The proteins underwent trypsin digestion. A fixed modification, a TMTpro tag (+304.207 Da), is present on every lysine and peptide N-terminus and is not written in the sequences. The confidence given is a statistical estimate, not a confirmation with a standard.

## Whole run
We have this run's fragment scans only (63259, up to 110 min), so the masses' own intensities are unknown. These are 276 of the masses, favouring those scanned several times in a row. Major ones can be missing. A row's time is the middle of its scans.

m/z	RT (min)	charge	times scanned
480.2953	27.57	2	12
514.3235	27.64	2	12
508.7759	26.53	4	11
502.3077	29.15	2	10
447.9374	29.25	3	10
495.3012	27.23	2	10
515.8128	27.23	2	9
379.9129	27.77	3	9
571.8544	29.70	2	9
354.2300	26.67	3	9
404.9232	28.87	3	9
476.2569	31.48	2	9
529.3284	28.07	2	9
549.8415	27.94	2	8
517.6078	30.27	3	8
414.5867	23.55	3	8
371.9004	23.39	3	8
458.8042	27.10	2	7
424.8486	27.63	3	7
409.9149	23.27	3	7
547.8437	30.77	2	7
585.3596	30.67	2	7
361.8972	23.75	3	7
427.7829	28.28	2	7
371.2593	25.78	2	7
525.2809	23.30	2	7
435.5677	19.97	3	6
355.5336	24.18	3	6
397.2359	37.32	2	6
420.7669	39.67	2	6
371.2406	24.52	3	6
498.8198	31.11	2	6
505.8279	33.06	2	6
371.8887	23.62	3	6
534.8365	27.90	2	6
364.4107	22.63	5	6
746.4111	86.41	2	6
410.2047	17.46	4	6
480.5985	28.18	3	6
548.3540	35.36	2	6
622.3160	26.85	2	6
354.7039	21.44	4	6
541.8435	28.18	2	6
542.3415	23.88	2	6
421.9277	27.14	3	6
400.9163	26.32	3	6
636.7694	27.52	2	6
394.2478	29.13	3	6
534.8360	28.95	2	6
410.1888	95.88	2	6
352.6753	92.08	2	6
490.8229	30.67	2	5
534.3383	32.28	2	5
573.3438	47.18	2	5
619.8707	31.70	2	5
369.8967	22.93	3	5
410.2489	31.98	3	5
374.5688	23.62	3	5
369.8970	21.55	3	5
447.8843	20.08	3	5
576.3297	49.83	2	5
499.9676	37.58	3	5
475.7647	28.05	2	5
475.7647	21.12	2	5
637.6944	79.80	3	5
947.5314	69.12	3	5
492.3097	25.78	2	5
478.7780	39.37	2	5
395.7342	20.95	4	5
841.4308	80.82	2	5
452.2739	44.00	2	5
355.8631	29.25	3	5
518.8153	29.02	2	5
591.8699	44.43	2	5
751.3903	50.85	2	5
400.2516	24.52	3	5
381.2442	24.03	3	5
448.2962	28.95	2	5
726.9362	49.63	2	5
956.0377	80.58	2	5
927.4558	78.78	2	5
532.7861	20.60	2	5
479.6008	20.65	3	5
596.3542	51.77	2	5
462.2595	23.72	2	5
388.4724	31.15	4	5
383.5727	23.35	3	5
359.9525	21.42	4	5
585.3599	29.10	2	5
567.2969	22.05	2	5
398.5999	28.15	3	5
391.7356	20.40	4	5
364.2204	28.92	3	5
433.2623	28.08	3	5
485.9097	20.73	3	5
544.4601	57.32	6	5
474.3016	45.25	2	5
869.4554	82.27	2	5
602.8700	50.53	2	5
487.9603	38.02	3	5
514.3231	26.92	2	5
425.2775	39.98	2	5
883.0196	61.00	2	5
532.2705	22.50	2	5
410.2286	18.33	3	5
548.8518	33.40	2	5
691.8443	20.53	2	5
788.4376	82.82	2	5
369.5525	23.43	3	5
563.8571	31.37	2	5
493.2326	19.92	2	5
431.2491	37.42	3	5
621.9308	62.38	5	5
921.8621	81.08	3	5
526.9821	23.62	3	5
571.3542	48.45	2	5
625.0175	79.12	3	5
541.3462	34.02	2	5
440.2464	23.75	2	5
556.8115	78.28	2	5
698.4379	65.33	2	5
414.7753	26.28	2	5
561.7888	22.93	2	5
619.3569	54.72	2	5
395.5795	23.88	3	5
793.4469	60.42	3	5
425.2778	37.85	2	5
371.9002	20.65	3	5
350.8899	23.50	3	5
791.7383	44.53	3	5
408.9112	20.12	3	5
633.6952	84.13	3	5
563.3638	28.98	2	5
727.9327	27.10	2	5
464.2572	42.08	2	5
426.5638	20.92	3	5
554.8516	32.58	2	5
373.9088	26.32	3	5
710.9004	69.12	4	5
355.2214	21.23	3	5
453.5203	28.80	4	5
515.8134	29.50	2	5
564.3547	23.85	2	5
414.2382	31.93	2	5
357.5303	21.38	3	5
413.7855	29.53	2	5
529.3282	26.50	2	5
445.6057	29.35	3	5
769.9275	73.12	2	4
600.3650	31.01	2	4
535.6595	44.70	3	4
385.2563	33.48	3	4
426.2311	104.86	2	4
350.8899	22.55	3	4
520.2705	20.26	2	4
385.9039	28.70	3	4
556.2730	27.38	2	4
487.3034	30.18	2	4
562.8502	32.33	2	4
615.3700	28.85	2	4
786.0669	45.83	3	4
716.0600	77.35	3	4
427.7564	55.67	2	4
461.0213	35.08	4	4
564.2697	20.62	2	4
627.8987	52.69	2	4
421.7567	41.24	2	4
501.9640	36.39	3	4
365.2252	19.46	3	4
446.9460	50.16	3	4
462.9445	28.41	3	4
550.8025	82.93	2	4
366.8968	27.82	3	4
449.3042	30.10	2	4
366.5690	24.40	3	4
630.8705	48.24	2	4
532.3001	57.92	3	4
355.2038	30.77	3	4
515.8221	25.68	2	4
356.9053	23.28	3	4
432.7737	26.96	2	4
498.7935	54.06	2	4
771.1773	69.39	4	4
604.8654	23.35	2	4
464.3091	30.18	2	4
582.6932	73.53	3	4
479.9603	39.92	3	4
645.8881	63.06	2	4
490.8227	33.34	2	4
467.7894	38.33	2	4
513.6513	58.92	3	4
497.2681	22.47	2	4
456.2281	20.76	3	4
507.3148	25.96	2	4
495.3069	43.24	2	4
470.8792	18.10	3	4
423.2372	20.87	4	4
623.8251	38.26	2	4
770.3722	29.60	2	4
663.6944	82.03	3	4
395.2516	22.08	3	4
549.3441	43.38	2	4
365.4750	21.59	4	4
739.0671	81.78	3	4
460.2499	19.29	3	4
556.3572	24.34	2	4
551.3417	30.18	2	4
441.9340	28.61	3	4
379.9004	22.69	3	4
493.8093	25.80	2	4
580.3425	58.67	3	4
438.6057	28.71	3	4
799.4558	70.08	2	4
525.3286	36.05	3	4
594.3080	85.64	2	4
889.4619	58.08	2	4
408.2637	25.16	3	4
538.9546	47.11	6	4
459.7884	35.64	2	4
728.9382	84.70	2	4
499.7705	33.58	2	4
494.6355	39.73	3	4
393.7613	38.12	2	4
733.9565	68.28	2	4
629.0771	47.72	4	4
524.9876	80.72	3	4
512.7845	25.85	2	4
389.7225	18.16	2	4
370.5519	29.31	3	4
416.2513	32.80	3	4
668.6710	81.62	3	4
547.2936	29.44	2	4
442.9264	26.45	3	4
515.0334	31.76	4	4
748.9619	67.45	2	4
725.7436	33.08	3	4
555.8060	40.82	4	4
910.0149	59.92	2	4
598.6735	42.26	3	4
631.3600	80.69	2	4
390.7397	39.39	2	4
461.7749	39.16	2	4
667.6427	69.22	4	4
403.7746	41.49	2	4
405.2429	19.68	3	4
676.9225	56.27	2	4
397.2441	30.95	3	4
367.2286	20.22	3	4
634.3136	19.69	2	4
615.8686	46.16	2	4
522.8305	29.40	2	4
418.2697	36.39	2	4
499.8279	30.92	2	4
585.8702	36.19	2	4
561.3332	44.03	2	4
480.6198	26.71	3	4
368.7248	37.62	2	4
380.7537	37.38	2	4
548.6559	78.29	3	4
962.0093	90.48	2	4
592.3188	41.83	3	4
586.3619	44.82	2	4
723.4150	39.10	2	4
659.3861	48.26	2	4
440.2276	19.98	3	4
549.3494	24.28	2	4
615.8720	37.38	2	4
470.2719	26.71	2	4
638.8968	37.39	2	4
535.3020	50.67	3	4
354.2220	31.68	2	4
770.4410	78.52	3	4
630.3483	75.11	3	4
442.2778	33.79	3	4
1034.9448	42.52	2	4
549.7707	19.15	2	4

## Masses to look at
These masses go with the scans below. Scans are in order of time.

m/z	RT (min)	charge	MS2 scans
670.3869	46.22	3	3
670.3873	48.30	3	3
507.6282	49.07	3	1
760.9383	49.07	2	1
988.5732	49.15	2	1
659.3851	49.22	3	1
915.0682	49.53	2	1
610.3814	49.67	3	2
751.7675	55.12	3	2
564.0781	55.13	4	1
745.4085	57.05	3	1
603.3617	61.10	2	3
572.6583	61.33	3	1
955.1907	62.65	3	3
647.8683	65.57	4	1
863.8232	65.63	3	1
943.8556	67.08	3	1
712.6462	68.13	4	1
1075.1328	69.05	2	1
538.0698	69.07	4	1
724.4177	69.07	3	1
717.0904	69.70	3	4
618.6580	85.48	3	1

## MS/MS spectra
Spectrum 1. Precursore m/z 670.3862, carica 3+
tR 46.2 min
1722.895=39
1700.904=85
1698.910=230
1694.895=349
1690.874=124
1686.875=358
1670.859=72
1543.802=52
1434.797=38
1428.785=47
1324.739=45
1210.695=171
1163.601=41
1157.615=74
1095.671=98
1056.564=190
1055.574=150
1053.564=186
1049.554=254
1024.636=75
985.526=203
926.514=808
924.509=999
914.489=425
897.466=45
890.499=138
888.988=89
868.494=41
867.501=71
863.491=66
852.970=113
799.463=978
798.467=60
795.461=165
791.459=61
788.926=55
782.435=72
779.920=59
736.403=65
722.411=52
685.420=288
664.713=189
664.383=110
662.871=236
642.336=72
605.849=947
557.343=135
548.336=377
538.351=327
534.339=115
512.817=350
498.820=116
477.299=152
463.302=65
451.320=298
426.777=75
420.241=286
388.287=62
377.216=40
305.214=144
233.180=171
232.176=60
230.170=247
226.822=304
Candidate sequences:
* DKTAAN[Deamidated]NFSK	99%
Annotation:
- 305.214: intact tag
- 420.241: b1
- 426.777: b2^2
- 451.320: y1
- 477.299: b3^2
- 512.817: b4^2
- 538.351: y2
- 548.336: b5^2
- 605.849: b6^2
- 662.871: b7^2
- 664.383: prec-18^3
- 664.713: prec-17^3
- 685.420: y3
- 736.403: b8^2
- 779.920: b9^2
- 782.435: y4-17
- 795.461: y9^2
- 799.463: y4
- 897.466: y5-17
- 914.489: y5
- 985.526: y6
- 1024.636: b4
- 1056.564: y7
- 1095.671: b5
- 1157.615: y8
- 1210.695: b6
- 1324.739: b7

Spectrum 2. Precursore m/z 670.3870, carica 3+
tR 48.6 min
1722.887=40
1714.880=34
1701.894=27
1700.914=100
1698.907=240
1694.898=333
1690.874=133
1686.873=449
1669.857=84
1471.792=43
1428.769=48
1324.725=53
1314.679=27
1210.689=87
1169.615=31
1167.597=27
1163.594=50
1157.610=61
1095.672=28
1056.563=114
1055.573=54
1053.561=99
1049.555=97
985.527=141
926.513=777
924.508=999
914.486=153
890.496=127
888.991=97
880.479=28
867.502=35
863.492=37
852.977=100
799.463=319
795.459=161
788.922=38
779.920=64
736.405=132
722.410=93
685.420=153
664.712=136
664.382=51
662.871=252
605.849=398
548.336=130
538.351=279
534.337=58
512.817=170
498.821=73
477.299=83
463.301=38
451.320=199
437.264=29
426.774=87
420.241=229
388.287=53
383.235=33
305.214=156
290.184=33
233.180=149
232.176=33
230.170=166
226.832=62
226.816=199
The same precursor as scan 1, but 2 min later. The peaks in common include scan 1's y2, y3, y4, y5, y6, y7, y8 and y9^2.
Candidate sequences:
* DKTAAN[Deamidated]NFSK	99%
Annotation:
- 305.214: intact tag
- 420.241: b1
- 426.774: b2^2
- 451.320: y1
- 477.299: b3^2
- 512.817: b4^2
- 538.351: y2
- 548.336: b5^2
- 605.849: b6^2
- 662.871: b7^2
- 664.382: prec-18^3
- 664.712: prec-17^3
- 685.420: y3
- 736.405: b8^2
- 779.920: b9^2
- 795.459: y9^2
- 799.463: y4
- 914.486: y5
- 985.527: y6
- 1056.563: y7
- 1095.672: b5
- 1157.610: y8
- 1210.689: b6
- 1324.725: b7
- 1471.792: b8

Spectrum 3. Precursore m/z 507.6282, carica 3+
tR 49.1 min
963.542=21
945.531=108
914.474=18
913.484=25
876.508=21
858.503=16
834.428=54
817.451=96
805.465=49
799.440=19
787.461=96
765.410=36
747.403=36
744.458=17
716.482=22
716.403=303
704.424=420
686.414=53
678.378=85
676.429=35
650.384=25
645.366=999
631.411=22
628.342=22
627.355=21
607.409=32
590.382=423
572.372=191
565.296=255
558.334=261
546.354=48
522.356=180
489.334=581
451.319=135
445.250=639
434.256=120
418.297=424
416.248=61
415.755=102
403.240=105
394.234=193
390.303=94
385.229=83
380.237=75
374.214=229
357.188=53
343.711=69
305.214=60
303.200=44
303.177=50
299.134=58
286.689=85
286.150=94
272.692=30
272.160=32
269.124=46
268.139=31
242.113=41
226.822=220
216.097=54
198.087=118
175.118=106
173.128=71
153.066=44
Candidate sequences:
* IATNTASIAAQR	99%
Annotation:
- 175.118: y1
- 198.087: int TN-18
- 216.097: int TN
- 272.160: int ASI
- 286.150: y2-17
- 303.177: y2
- 305.214: intact tag
- 357.188: y3-17
- 374.214: y3
- 390.303: a1
- 418.297: b1
- 445.250: y4
- 489.334: b2
- 558.334: y5
- 572.372: b3-18
- 590.382: b3
- 627.355: y6-18
- 628.342: y6-17
- 645.366: y6
- 676.429: a4
- 686.414: b4-18
- 704.424: b4
- 716.403: y7
- 787.461: b5-18
- 799.440: y8-18
- 805.465: b5
- 817.451: y8
- 858.503: b6-18
- 876.508: b6
- 913.484: y9-18
- 914.474: y9-17
- 945.531: b7-18
- 963.542: b7

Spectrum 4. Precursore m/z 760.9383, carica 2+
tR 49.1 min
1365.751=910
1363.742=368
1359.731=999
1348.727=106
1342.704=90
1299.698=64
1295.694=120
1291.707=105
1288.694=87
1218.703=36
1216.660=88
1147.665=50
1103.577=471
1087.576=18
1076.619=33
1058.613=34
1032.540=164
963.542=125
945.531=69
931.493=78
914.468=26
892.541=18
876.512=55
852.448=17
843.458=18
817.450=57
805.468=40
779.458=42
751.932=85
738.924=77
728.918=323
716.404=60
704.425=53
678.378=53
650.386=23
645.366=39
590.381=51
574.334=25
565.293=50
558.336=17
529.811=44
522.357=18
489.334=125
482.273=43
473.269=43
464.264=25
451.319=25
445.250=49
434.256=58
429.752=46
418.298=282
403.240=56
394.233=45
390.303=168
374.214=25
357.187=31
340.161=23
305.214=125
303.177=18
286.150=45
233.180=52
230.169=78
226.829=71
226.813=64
Same neutral mass as scan 3, in a different charge state and at about the same time. The peaks in common include that scan's b7, y2, y3, y4, y5, y6, y7 and y8.
Candidate sequences:
* IATNTASIAAQR	99%
Annotation:
- 286.150: y2-17
- 303.177: y2
- 305.214: intact tag
- 357.187: y3-17
- 374.214: y3
- 390.303: a1
- 418.298: b1
- 445.250: y4
- 489.334: b2
- 558.336: y5
- 590.381: b3
- 645.366: y6
- 704.425: b4
- 716.404: y7
- 751.932: prec-18^2
- 805.468: b5
- 817.450: y8
- 876.512: b6
- 914.468: y9-17
- 931.493: y9
- 945.531: b7-18
- 963.542: b7
- 1032.540: y10
- 1058.613: b8-18
- 1076.619: b8
- 1103.577: y11
- 1147.665: b9
- 1218.703: b10

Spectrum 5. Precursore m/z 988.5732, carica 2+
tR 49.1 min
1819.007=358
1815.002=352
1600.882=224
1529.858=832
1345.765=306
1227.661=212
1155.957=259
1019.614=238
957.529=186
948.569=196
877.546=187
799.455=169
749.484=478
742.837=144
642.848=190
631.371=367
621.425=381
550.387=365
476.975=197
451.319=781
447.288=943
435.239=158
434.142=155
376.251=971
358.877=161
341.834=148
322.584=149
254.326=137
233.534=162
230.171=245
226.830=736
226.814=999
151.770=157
Candidate sequences:
* AAPSPAASAAQGAAVK	99%
Annotation:
- 376.251: b1
- 447.288: b2
- 451.319: y1
- 550.387: y2
- 621.425: y3
- 631.371: b4
- 749.484: y5
- 799.455: b6
- 877.546: y6
- 948.569: y7
- 957.529: b8
- 1019.614: y8
- 1227.661: b11
- 1345.765: y12
- 1529.858: y14
- 1600.882: y15

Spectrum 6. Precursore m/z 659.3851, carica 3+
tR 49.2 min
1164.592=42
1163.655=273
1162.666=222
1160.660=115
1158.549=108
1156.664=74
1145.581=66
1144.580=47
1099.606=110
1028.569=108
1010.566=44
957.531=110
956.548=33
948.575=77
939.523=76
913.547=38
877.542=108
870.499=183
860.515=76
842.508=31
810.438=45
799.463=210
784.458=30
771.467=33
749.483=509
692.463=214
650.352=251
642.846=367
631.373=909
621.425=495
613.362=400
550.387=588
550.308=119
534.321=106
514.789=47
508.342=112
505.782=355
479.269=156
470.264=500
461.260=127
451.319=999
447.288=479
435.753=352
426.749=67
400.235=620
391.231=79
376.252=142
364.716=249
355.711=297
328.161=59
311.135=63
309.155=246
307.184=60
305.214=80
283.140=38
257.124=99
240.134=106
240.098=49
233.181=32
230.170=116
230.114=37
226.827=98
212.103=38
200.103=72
Same neutral mass as scan 5, in a different charge state and at about the same time. The peaks in common include that scan's b6, b8, y1, y2, y3, y5, y6 and y7.
Candidate sequences:
* AAPSPAASAAQGAAVK	99%
Annotation:
- 200.103: int AQ
- 212.103: int AAS-18
- 230.114: int AAS
- 240.134: int PAA
- 257.124: int AQG
- 305.214: intact tag
- 328.161: int AAQG
- 376.252: b1
- 447.288: b2
- 451.319: y1
- 550.387: y2
- 613.362: b4-18
- 621.425: y3
- 631.373: b4
- 692.463: y4
- 749.483: y5
- 771.467: a6
- 799.463: b6
- 842.508: a7
- 860.515: y6-17
- 870.499: b7
- 877.542: y6
- 939.523: b8-18
- 948.575: y7
- 957.531: b8
- 1010.566: b9-18
- 1028.569: b9
- 1099.606: b10
- 1160.660: y10-17

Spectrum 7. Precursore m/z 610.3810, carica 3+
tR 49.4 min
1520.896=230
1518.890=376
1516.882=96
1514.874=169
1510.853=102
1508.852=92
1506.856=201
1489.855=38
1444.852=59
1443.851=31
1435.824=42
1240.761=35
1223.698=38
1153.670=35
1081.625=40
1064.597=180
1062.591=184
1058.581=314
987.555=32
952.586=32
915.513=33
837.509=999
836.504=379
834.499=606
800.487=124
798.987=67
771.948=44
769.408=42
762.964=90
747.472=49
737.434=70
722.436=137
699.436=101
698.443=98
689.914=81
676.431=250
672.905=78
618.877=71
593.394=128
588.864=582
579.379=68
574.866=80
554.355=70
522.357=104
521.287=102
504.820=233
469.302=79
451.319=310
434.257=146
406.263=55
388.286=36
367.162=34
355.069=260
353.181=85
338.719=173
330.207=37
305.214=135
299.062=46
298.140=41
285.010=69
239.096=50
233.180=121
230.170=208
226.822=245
Candidate sequences:
* EGALKEAAK	90%
Annotation:
- 305.214: intact tag
- 406.263: a1
- 434.257: b1
- 451.319: y1
- 522.357: y2
- 554.355: b5^2
- 593.394: y3
- 618.877: b6^2
- 689.914: b8^2
- 698.443: y8^2
- 722.436: y4

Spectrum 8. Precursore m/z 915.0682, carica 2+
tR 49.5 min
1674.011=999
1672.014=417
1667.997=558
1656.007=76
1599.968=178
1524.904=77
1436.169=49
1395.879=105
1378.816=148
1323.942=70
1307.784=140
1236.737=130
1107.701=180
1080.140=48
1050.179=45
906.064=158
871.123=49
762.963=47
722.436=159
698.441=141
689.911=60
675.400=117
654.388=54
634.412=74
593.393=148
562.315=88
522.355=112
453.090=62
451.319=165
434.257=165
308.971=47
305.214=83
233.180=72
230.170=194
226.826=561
Same neutral mass as scan 7, in a different charge state and at about the same time. The peaks in common include scan 7's b1, b8^2, y1, y2, y3, y4 and y8^2.
Candidate sequences:
* EGALKEAAK	99%
Annotation:
- 305.214: intact tag
- 434.257: b1
- 451.319: y1
- 522.355: y2
- 562.315: b3
- 593.393: y3
- 634.412: y6^2
- 654.388: b7^2
- 675.400: b4
- 689.911: b8^2
- 698.441: y8^2
- 722.436: y4
- 906.064: prec-18^2
- 1107.701: b5
- 1236.737: b6
- 1307.784: b7
- 1378.816: b8
- 1395.879: y8

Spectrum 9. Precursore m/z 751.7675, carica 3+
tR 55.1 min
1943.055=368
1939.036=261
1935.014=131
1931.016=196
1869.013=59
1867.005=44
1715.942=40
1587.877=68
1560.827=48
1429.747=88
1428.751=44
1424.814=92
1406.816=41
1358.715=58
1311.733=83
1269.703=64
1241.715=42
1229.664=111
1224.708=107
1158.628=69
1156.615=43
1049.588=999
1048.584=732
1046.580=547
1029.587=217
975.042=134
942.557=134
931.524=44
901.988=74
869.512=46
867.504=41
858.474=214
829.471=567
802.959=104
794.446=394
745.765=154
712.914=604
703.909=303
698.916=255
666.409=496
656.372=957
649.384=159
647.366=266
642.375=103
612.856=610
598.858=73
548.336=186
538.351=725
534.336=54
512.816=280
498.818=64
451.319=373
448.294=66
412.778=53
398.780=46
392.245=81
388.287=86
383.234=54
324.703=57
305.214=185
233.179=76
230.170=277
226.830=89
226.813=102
Candidate sequences:
* SKAEAESLYQSK	99%
Annotation:
- 305.214: intact tag
- 324.703: y3-18^2
- 392.245: b1
- 412.778: b2^2
- 448.294: b3^2
- 451.319: y1
- 512.816: b4^2
- 538.351: y2
- 548.336: b5^2
- 612.856: b6^2
- 647.366: b7-18^2
- 649.384: y3-17
- 656.372: b7^2
- 666.409: y3
- 703.909: b8-18^2
- 712.914: b8^2
- 745.765: prec-18^3
- 794.446: b9^2
- 829.471: y4
- 858.474: b10^2
- 901.988: b11^2
- 931.524: y11^2
- 942.557: y5
- 1029.587: y6
- 1158.628: y7
- 1224.708: b6
- 1229.664: y8
- 1311.733: b7
- 1358.715: y9
- 1406.816: b8-18
- 1424.814: b8
- 1429.747: y10
- 1587.877: b9
- 1715.942: b10

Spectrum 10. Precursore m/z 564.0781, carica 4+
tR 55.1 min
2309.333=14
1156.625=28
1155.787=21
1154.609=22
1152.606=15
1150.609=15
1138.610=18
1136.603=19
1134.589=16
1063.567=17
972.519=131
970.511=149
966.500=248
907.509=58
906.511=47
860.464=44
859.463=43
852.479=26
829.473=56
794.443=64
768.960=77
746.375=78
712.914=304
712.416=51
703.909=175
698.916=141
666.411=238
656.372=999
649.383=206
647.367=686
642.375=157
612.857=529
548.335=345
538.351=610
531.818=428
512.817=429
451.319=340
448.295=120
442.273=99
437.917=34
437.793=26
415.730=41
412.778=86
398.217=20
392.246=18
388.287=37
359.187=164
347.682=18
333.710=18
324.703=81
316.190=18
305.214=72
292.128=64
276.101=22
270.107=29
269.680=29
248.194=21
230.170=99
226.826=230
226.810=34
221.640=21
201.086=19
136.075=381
Same neutral mass as scan 9, in a different charge state and at about the same time. Shared peaks include that scan's b6^2, b7^2, b8^2, b9^2, y1, y2, y3 and y4.
Candidate sequences:
* SKAEAESLYQSK	99%
Annotation:
- 136.075: Imm-Y
- 201.086: int AE
- 269.680: y2^2
- 292.128: int YQ
- 305.214: intact tag
- 324.703: y3-18^2
- 333.710: y3^2
- 392.246: b1
- 412.778: b2^2
- 448.295: b3^2
- 451.319: y1
- 512.817: b4^2
- 538.351: y2
- 548.335: b5^2
- 612.857: b6^2
- 647.367: b7-18^2
- 649.383: y3-17
- 656.372: b7^2
- 666.411: y3
- 703.909: b8-18^2
- 712.914: b8^2
- 794.443: b9^2
- 829.473: y4

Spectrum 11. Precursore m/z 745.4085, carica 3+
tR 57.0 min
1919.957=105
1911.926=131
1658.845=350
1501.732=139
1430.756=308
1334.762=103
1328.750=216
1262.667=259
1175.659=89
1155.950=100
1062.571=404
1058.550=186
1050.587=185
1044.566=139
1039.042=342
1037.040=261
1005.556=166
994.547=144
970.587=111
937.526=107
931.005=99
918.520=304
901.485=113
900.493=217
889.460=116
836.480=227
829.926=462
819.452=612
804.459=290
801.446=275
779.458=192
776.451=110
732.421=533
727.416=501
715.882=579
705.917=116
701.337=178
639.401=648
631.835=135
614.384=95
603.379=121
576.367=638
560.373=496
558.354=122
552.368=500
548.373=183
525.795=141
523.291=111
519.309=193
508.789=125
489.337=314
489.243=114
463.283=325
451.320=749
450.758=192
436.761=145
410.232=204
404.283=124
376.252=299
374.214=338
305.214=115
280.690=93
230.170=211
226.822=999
Candidate sequences:
* ASIPMPAPDKEDAQR	99%
Annotation:
- 305.214: intact tag
- 374.214: y3
- 376.252: b1
- 463.283: b2
- 489.243: y4
- 525.795: y6^2
- 548.373: a3
- 558.354: b3-18
- 576.367: b3
- 631.835: y8^2
- 715.882: y10^2
- 804.459: b5
- 829.926: y12^2
- 889.460: int PDKED
- 931.005: b12^2
- 1050.587: y6
- 1262.667: y8
- 1430.756: y10
- 1658.845: y12

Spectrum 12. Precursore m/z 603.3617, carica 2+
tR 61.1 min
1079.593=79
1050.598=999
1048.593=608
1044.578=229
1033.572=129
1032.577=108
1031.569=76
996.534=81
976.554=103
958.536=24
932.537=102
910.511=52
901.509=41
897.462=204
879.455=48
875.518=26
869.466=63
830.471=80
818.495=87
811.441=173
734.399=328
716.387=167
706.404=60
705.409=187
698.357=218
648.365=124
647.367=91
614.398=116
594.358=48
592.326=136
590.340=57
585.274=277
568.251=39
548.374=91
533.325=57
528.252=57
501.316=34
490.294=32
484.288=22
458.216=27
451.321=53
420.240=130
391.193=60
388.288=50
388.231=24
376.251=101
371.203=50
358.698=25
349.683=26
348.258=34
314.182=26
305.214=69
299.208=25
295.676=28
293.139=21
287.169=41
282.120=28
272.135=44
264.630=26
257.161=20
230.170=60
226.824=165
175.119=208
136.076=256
Candidate sequences:
* ASELLGGVR	99%
Annotation:
- 175.119: y1
- 257.161: y2-17
- 305.214: intact tag
- 314.182: y3-17
- 348.258: a1
- 371.203: y4-17
- 376.251: b1
- 388.231: y4
- 484.288: y5-17
- 501.316: y5
- 592.326: b3
- 594.358: prec-18^2
- 614.398: y6
- 705.409: b4
- 818.495: b5
- 830.471: y8
- 875.518: b6
- 932.537: b7
Likely also present: DLGGSYVLIGHSER [z=3] - y3 391.193, y4 528.252, b2 533.325, y5 585.274, b4 647.367, y6 698.357, b5 734.399, y7 811.441, b6 897.462, y8 910.511, b7 996.534

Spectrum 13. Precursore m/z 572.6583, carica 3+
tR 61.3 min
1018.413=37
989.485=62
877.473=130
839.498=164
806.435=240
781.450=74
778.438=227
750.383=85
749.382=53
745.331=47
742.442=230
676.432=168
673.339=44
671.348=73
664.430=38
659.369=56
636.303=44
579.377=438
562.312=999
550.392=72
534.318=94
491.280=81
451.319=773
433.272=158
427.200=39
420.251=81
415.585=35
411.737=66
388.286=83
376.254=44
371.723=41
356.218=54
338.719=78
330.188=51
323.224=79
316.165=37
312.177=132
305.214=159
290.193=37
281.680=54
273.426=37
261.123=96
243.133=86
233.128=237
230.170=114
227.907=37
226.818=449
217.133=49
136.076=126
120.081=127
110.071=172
Candidate sequences:
* GAEPFAPYQK	99%
Annotation:
- 120.081: Imm-F
- 136.076: Imm-Y
- 233.128: int PY-28
- 261.123: int PY
- 281.680: y2-17^2
- 290.193: y2^2
- 305.214: intact tag
- 316.165: int PFA
- 371.723: y3^2
- 411.737: y4-17^2
- 420.251: y4^2
- 433.272: b2
- 451.319: y1
- 534.318: a3
- 562.312: b3
- 579.377: y2
- 659.369: b4
- 742.442: y3
- 778.438: a5
- 806.435: b5
- 839.498: y4
- 877.473: b6

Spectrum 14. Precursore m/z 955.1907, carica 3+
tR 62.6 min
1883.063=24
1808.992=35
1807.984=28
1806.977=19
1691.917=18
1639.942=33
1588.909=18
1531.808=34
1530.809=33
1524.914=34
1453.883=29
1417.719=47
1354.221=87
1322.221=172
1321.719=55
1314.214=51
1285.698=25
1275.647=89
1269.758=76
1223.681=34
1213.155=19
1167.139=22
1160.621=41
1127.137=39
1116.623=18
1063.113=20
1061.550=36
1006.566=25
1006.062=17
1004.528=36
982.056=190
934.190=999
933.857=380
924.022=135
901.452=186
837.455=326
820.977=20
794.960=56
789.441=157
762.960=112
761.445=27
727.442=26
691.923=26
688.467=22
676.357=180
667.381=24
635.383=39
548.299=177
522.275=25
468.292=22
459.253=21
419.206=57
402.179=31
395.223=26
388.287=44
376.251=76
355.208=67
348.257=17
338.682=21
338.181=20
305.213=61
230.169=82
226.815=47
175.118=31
Candidate sequences:
* AGDQIQSGVDAAIKPGNTLPM[Oxidation]R	99%
Annotation:
- 175.118: y1
- 305.213: intact tag
- 348.257: a1
- 355.208: y3-64
- 376.251: b1
- 402.179: y3-17
- 419.206: y3
- 468.292: y4-64
- 548.299: b3
- 635.383: y9-64^2
- 667.381: y9^2
- 676.357: b4
- 688.467: int AAIK
- 761.445: a5
- 762.960: y12-64^2
- 789.441: b5
- 794.960: y12^2
- 837.455: y8-64
- 901.452: y8
- 933.857: prec-64^3
- 934.190: prec-64^3 iso1
- 982.056: b14^2
- 1004.528: b7
- 1061.550: b8
- 1160.621: b9
- 1269.758: y9-64
- 1275.647: b10
- 1417.719: b12
- 1453.883: y11-64
- 1524.914: y12-64
- 1530.809: b13
- 1531.808: b13 iso1
- 1588.909: y12
- 1639.942: y13-64
- 1883.063: y16-64

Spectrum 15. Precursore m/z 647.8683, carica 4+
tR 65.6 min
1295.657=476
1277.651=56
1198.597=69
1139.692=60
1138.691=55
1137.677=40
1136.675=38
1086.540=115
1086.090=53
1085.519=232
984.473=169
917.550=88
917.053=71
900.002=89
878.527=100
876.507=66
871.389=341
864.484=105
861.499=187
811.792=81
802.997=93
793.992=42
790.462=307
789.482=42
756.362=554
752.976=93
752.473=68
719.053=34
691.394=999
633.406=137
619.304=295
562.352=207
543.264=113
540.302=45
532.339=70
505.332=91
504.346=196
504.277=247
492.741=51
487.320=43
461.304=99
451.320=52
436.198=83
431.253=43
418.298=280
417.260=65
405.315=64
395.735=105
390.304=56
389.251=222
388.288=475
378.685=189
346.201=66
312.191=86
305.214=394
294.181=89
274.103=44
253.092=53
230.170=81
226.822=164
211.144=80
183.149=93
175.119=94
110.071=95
Candidate sequences:
* ISGEVAKPLTLDHDDLTR	99%
Annotation:
- 110.071: Imm-H
- 175.119: y1
- 183.149: int PL-28
- 211.144: int PL
- 253.092: int DH
- 274.103: int SGE
- 294.181: int PLT-18
- 305.214: intact tag
- 312.191: int PLT
- 378.685: y6^2
- 389.251: y3
- 390.304: a1
- 418.298: b1
- 436.198: y7^2
- 487.320: b2-18
- 492.741: y8^2
- 504.277: y4
- 504.346: int AK
- 505.332: b2
- 540.302: int PLTLD
- 543.264: y9^2
- 562.352: b3
- 619.304: y5
- 691.394: b4
- 752.473: b9^2
- 752.976: b9^2 iso1
- 756.362: y6
- 790.462: b5
- 793.992: b10-18^2
- 802.997: b10^2
- 861.499: b6
- 864.484: y12^2
- 871.389: y7
- 900.002: y13^2
- 917.053: b12^2
- 917.550: b12^2 iso1
- 984.473: y8
- 1085.519: y9
- 1086.090: y17^2
- 1198.597: y10
- 1277.651: y11-18
- 1295.657: y11

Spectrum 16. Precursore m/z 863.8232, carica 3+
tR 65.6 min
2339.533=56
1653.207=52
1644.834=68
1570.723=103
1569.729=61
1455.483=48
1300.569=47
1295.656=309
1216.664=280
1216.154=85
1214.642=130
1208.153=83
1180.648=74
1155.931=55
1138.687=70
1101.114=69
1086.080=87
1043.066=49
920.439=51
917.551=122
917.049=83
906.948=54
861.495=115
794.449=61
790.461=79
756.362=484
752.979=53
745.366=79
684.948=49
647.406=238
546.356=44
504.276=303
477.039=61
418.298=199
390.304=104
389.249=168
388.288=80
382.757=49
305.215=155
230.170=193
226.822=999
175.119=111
Candidate sequences:
* ISGEVAKPLTLDHDDLTR isolated at M+1	90%
Annotation:
- 175.119: y1
- 305.215: intact tag
- 389.249: y3
- 390.304: a1
- 418.298: b1
- 504.276: y4
- 647.406: b7^2
- 756.362: y6
- 790.461: b5
- 861.495: b6
- 917.049: b12^2
- 917.551: b12^2 iso1
- 1086.080: y17^2
- 1295.656: y11

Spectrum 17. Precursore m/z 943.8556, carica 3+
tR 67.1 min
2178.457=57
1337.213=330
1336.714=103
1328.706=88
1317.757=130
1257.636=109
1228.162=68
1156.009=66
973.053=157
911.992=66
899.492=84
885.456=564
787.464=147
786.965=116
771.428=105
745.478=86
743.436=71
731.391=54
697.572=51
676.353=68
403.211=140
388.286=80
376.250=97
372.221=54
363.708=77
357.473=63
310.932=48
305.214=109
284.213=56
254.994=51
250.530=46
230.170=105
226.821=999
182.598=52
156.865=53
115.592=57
Candidate sequences: unknown

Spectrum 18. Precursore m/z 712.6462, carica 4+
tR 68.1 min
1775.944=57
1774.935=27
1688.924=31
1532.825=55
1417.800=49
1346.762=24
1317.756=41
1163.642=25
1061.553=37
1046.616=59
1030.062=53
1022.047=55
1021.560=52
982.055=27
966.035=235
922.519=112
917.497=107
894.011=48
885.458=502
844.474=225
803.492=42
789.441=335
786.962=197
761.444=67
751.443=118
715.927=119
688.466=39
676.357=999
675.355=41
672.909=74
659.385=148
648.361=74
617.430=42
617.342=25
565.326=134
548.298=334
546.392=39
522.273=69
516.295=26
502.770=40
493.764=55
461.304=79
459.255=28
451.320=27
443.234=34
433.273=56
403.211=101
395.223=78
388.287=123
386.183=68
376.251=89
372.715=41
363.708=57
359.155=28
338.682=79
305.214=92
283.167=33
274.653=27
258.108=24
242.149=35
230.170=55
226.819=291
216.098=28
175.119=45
Relative to scan 14, the neutral mass is about 15.99 Da lighter. Recurring here: scan 14's b1, b3, b4, b5, b8, b14^2 and y1. Moved by the same mass, divided by the ion's charge: scan 14's y3 to 403.211, y8 to 885.458, y9^2 to 659.385, y12^2 to 786.962.
Candidate sequences:
* AGDQIQSGVDAAIKPGNTLPMR	99%
Annotation:
- 175.119: y1
- 216.098: int QS
- 242.149: int QI
- 258.108: int DAA
- 305.214: intact tag
- 359.155: int SGVD
- 376.251: b1
- 386.183: y3-17
- 403.211: y3
- 433.273: b2
- 443.234: y8^2
- 516.295: y4
- 546.392: int IK
- 548.298: b3
- 617.342: y5
- 617.430: int AIK
- 648.361: a4
- 659.385: y9^2
- 676.357: b4
- 688.466: int AAIK
- 715.927: y10^2
- 751.443: y11^2
- 761.444: a5
- 786.962: y12^2
- 789.441: b5
- 844.474: y13^2
- 885.458: y8
- 894.011: y14^2
- 917.497: b6
- 922.519: y15^2
- 966.035: y16^2
- 982.055: b14^2
- 1030.062: y17^2
- 1061.553: b8
- 1317.756: y9

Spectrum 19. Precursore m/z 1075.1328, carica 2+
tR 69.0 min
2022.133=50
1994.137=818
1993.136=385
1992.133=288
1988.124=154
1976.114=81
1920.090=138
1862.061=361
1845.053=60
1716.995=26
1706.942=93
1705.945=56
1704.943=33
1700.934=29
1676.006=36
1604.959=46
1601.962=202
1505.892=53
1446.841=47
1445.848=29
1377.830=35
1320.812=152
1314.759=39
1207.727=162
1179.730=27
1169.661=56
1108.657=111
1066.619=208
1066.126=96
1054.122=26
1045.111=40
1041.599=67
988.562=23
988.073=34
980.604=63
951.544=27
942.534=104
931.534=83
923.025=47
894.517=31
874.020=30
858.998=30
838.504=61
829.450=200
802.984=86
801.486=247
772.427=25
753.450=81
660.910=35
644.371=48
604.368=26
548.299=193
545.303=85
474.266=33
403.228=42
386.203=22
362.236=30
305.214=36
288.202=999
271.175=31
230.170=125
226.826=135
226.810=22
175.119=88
Candidate sequences:
* GADKQVIGQVAADLR	99%
Annotation:
- 175.119: y1
- 271.175: y2-17
- 288.202: y2
- 305.214: intact tag
- 362.236: b1
- 386.203: y3-17
- 403.228: y3
- 474.266: y4
- 545.303: y5
- 548.299: b3
- 644.371: y6
- 660.910: b7^2
- 753.450: b9^2
- 772.427: y7
- 801.486: y12^2
- 802.984: b10^2
- 829.450: y8
- 838.504: b11^2
- 858.998: y13^2
- 874.020: b12^2
- 894.517: y14^2
- 923.025: b13-17^2
- 931.534: b13^2
- 942.534: y9
- 980.604: b4
- 988.073: b14^2
- 1041.599: y10
- 1066.126: prec-18^2
- 1066.619: prec-17^2
- 1108.657: b5
- 1169.661: y11
- 1179.730: a6
- 1207.727: b6
- 1320.812: b7
- 1377.830: b8
- 1505.892: b9
- 1601.962: y12
- 1604.959: b10
- 1676.006: b11
- 1716.995: y13
- 1862.061: b13

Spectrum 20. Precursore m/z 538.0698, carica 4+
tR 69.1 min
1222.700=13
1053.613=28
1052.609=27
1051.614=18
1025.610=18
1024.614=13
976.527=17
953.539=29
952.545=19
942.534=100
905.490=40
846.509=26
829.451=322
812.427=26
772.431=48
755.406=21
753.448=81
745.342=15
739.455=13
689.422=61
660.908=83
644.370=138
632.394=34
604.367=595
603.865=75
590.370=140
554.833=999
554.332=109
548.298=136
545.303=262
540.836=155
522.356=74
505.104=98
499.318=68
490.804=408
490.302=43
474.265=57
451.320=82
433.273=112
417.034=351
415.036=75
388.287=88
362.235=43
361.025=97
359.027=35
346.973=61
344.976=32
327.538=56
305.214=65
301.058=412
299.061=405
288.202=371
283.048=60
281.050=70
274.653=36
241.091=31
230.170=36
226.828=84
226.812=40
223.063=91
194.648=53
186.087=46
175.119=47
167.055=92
Same neutral mass as scan 19, in a different charge state and at about the same time. The peaks in common include scan 19's y1, y2, y4, y5, y6, y7, y8 and y9.
Candidate sequences:
* GADKQVIGQVAADLR	99%
Annotation:
- 175.119: y1
- 186.087: int GQ
- 288.202: y2
- 305.214: intact tag
- 362.235: b1
- 433.273: b2
- 474.265: y4
- 490.804: b4^2
- 545.303: y5
- 548.298: b3
- 554.833: b5^2
- 604.367: b6^2
- 644.370: y6
- 660.908: b7^2
- 689.422: b8^2
- 753.448: b9^2
- 755.406: y7-17
- 772.431: y7
- 812.427: y8-17
- 829.451: y8
- 942.534: y9

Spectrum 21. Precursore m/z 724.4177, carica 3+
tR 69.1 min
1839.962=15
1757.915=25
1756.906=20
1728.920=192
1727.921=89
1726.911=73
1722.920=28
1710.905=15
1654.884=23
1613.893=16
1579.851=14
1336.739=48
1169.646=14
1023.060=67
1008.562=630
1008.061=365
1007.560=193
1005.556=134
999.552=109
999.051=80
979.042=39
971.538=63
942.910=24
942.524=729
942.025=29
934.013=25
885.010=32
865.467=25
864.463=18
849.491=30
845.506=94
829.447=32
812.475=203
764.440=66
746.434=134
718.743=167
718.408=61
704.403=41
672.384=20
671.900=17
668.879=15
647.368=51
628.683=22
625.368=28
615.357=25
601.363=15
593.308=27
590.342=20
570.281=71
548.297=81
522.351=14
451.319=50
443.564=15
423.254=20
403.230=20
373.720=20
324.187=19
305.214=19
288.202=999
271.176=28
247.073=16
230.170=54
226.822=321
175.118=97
Compared with scan 19, this peptide measures about 21.98 Da heavier. The peaks in common include that scan's y1, y2, y3, y8 and y9. Shifted by that mass, divided by the ion's charge: scan 19's b3 to 570.281, b7^2 to 671.900, b9^2 to 764.440, b11^2 to 849.491, b12^2 to 885.010.
Candidate sequences:
* GADKQVIGQVAADLR + a sodium ion in place of a proton (+21.982 Da) (site open)	90%
Annotation:
- 175.118: y1
- 271.176: y2-17
- 288.202: y2
- 305.214: intact tag
- 403.230: y3
- 570.281: b3
- 615.357: b6^2
- 671.900: b7^2
- 718.408: prec-18^3
- 718.743: prec-17^3
- 764.440: b9^2
- 829.447: y8
- 849.491: b11^2
- 885.010: b12^2
- 934.013: b13-17^2
- 942.524: y9

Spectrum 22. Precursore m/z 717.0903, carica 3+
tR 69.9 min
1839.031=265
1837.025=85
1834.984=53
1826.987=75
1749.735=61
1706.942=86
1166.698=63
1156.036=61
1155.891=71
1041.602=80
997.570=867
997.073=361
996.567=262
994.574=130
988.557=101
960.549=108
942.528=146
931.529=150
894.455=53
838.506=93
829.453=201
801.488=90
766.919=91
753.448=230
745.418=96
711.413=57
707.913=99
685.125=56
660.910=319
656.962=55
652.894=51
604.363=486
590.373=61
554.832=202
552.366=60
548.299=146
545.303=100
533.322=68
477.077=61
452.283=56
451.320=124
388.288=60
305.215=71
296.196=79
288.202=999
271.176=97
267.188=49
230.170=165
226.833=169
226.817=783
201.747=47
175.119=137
Same neutral mass as scan 20, at another charge. The peaks in common include scan 20's b6^2, b7^2, b9^2, y1, y2, y5, y8 and y9.
Candidate sequences:
* GADKQVIGQVAADLR	99%
Annotation:
- 175.119: y1
- 271.176: y2-17
- 288.202: y2
- 305.215: intact tag
- 545.303: y5
- 548.299: b3
- 554.832: b5^2
- 604.363: b6^2
- 660.910: b7^2
- 711.413: prec-17^3
- 753.448: b9^2
- 801.488: y12^2
- 829.453: y8
- 838.506: b11^2
- 931.529: b13^2
- 942.528: y9
- 1041.602: y10

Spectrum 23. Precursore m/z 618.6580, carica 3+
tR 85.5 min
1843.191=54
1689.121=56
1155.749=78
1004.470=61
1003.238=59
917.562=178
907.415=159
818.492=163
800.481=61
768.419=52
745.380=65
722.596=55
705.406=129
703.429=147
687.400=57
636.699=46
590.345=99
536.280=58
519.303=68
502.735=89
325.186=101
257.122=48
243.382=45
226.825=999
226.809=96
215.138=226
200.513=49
Candidate sequences:
* VDALFPPFETEER	90%
Annotation:
- 502.735: y8^2
- 519.303: b2
- 590.345: b3
- 703.429: b4
- 907.415: y7
- 1004.470: y8

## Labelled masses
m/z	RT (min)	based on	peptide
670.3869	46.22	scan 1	DKTAAN[Deamidated]NFSK
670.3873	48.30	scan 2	DKTAAN[Deamidated]NFSK
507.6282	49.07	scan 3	IATNTASIAAQR
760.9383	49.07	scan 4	IATNTASIAAQR
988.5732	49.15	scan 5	AAPSPAASAAQGAAVK
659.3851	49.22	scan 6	AAPSPAASAAQGAAVK
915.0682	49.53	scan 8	EGALKEAAK
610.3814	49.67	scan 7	EGALKEAAK
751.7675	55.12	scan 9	SKAEAESLYQSK
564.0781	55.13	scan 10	SKAEAESLYQSK
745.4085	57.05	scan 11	ASIPMPAPDKEDAQR
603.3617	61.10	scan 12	ASELLGGVR
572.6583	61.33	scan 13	GAEPFAPYQK
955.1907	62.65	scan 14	AGDQIQSGVDAAIKPGNTLPM[Oxidation]R
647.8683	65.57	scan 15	ISGEVAKPLTLDHDDLTR
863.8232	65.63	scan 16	ISGEVAKPLTLDHDDLTR isolated at M+1
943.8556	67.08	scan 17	unknown
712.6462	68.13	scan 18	AGDQIQSGVDAAIKPGNTLPMR
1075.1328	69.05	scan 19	GADKQVIGQVAADLR
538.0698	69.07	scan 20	GADKQVIGQVAADLR
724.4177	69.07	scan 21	GADKQVIGQVAADLR, carrying a sodium ion in place of a proton (+21.982 Da) at an undetermined site
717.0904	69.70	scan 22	GADKQVIGQVAADLR
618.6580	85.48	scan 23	VDALFPPFETEER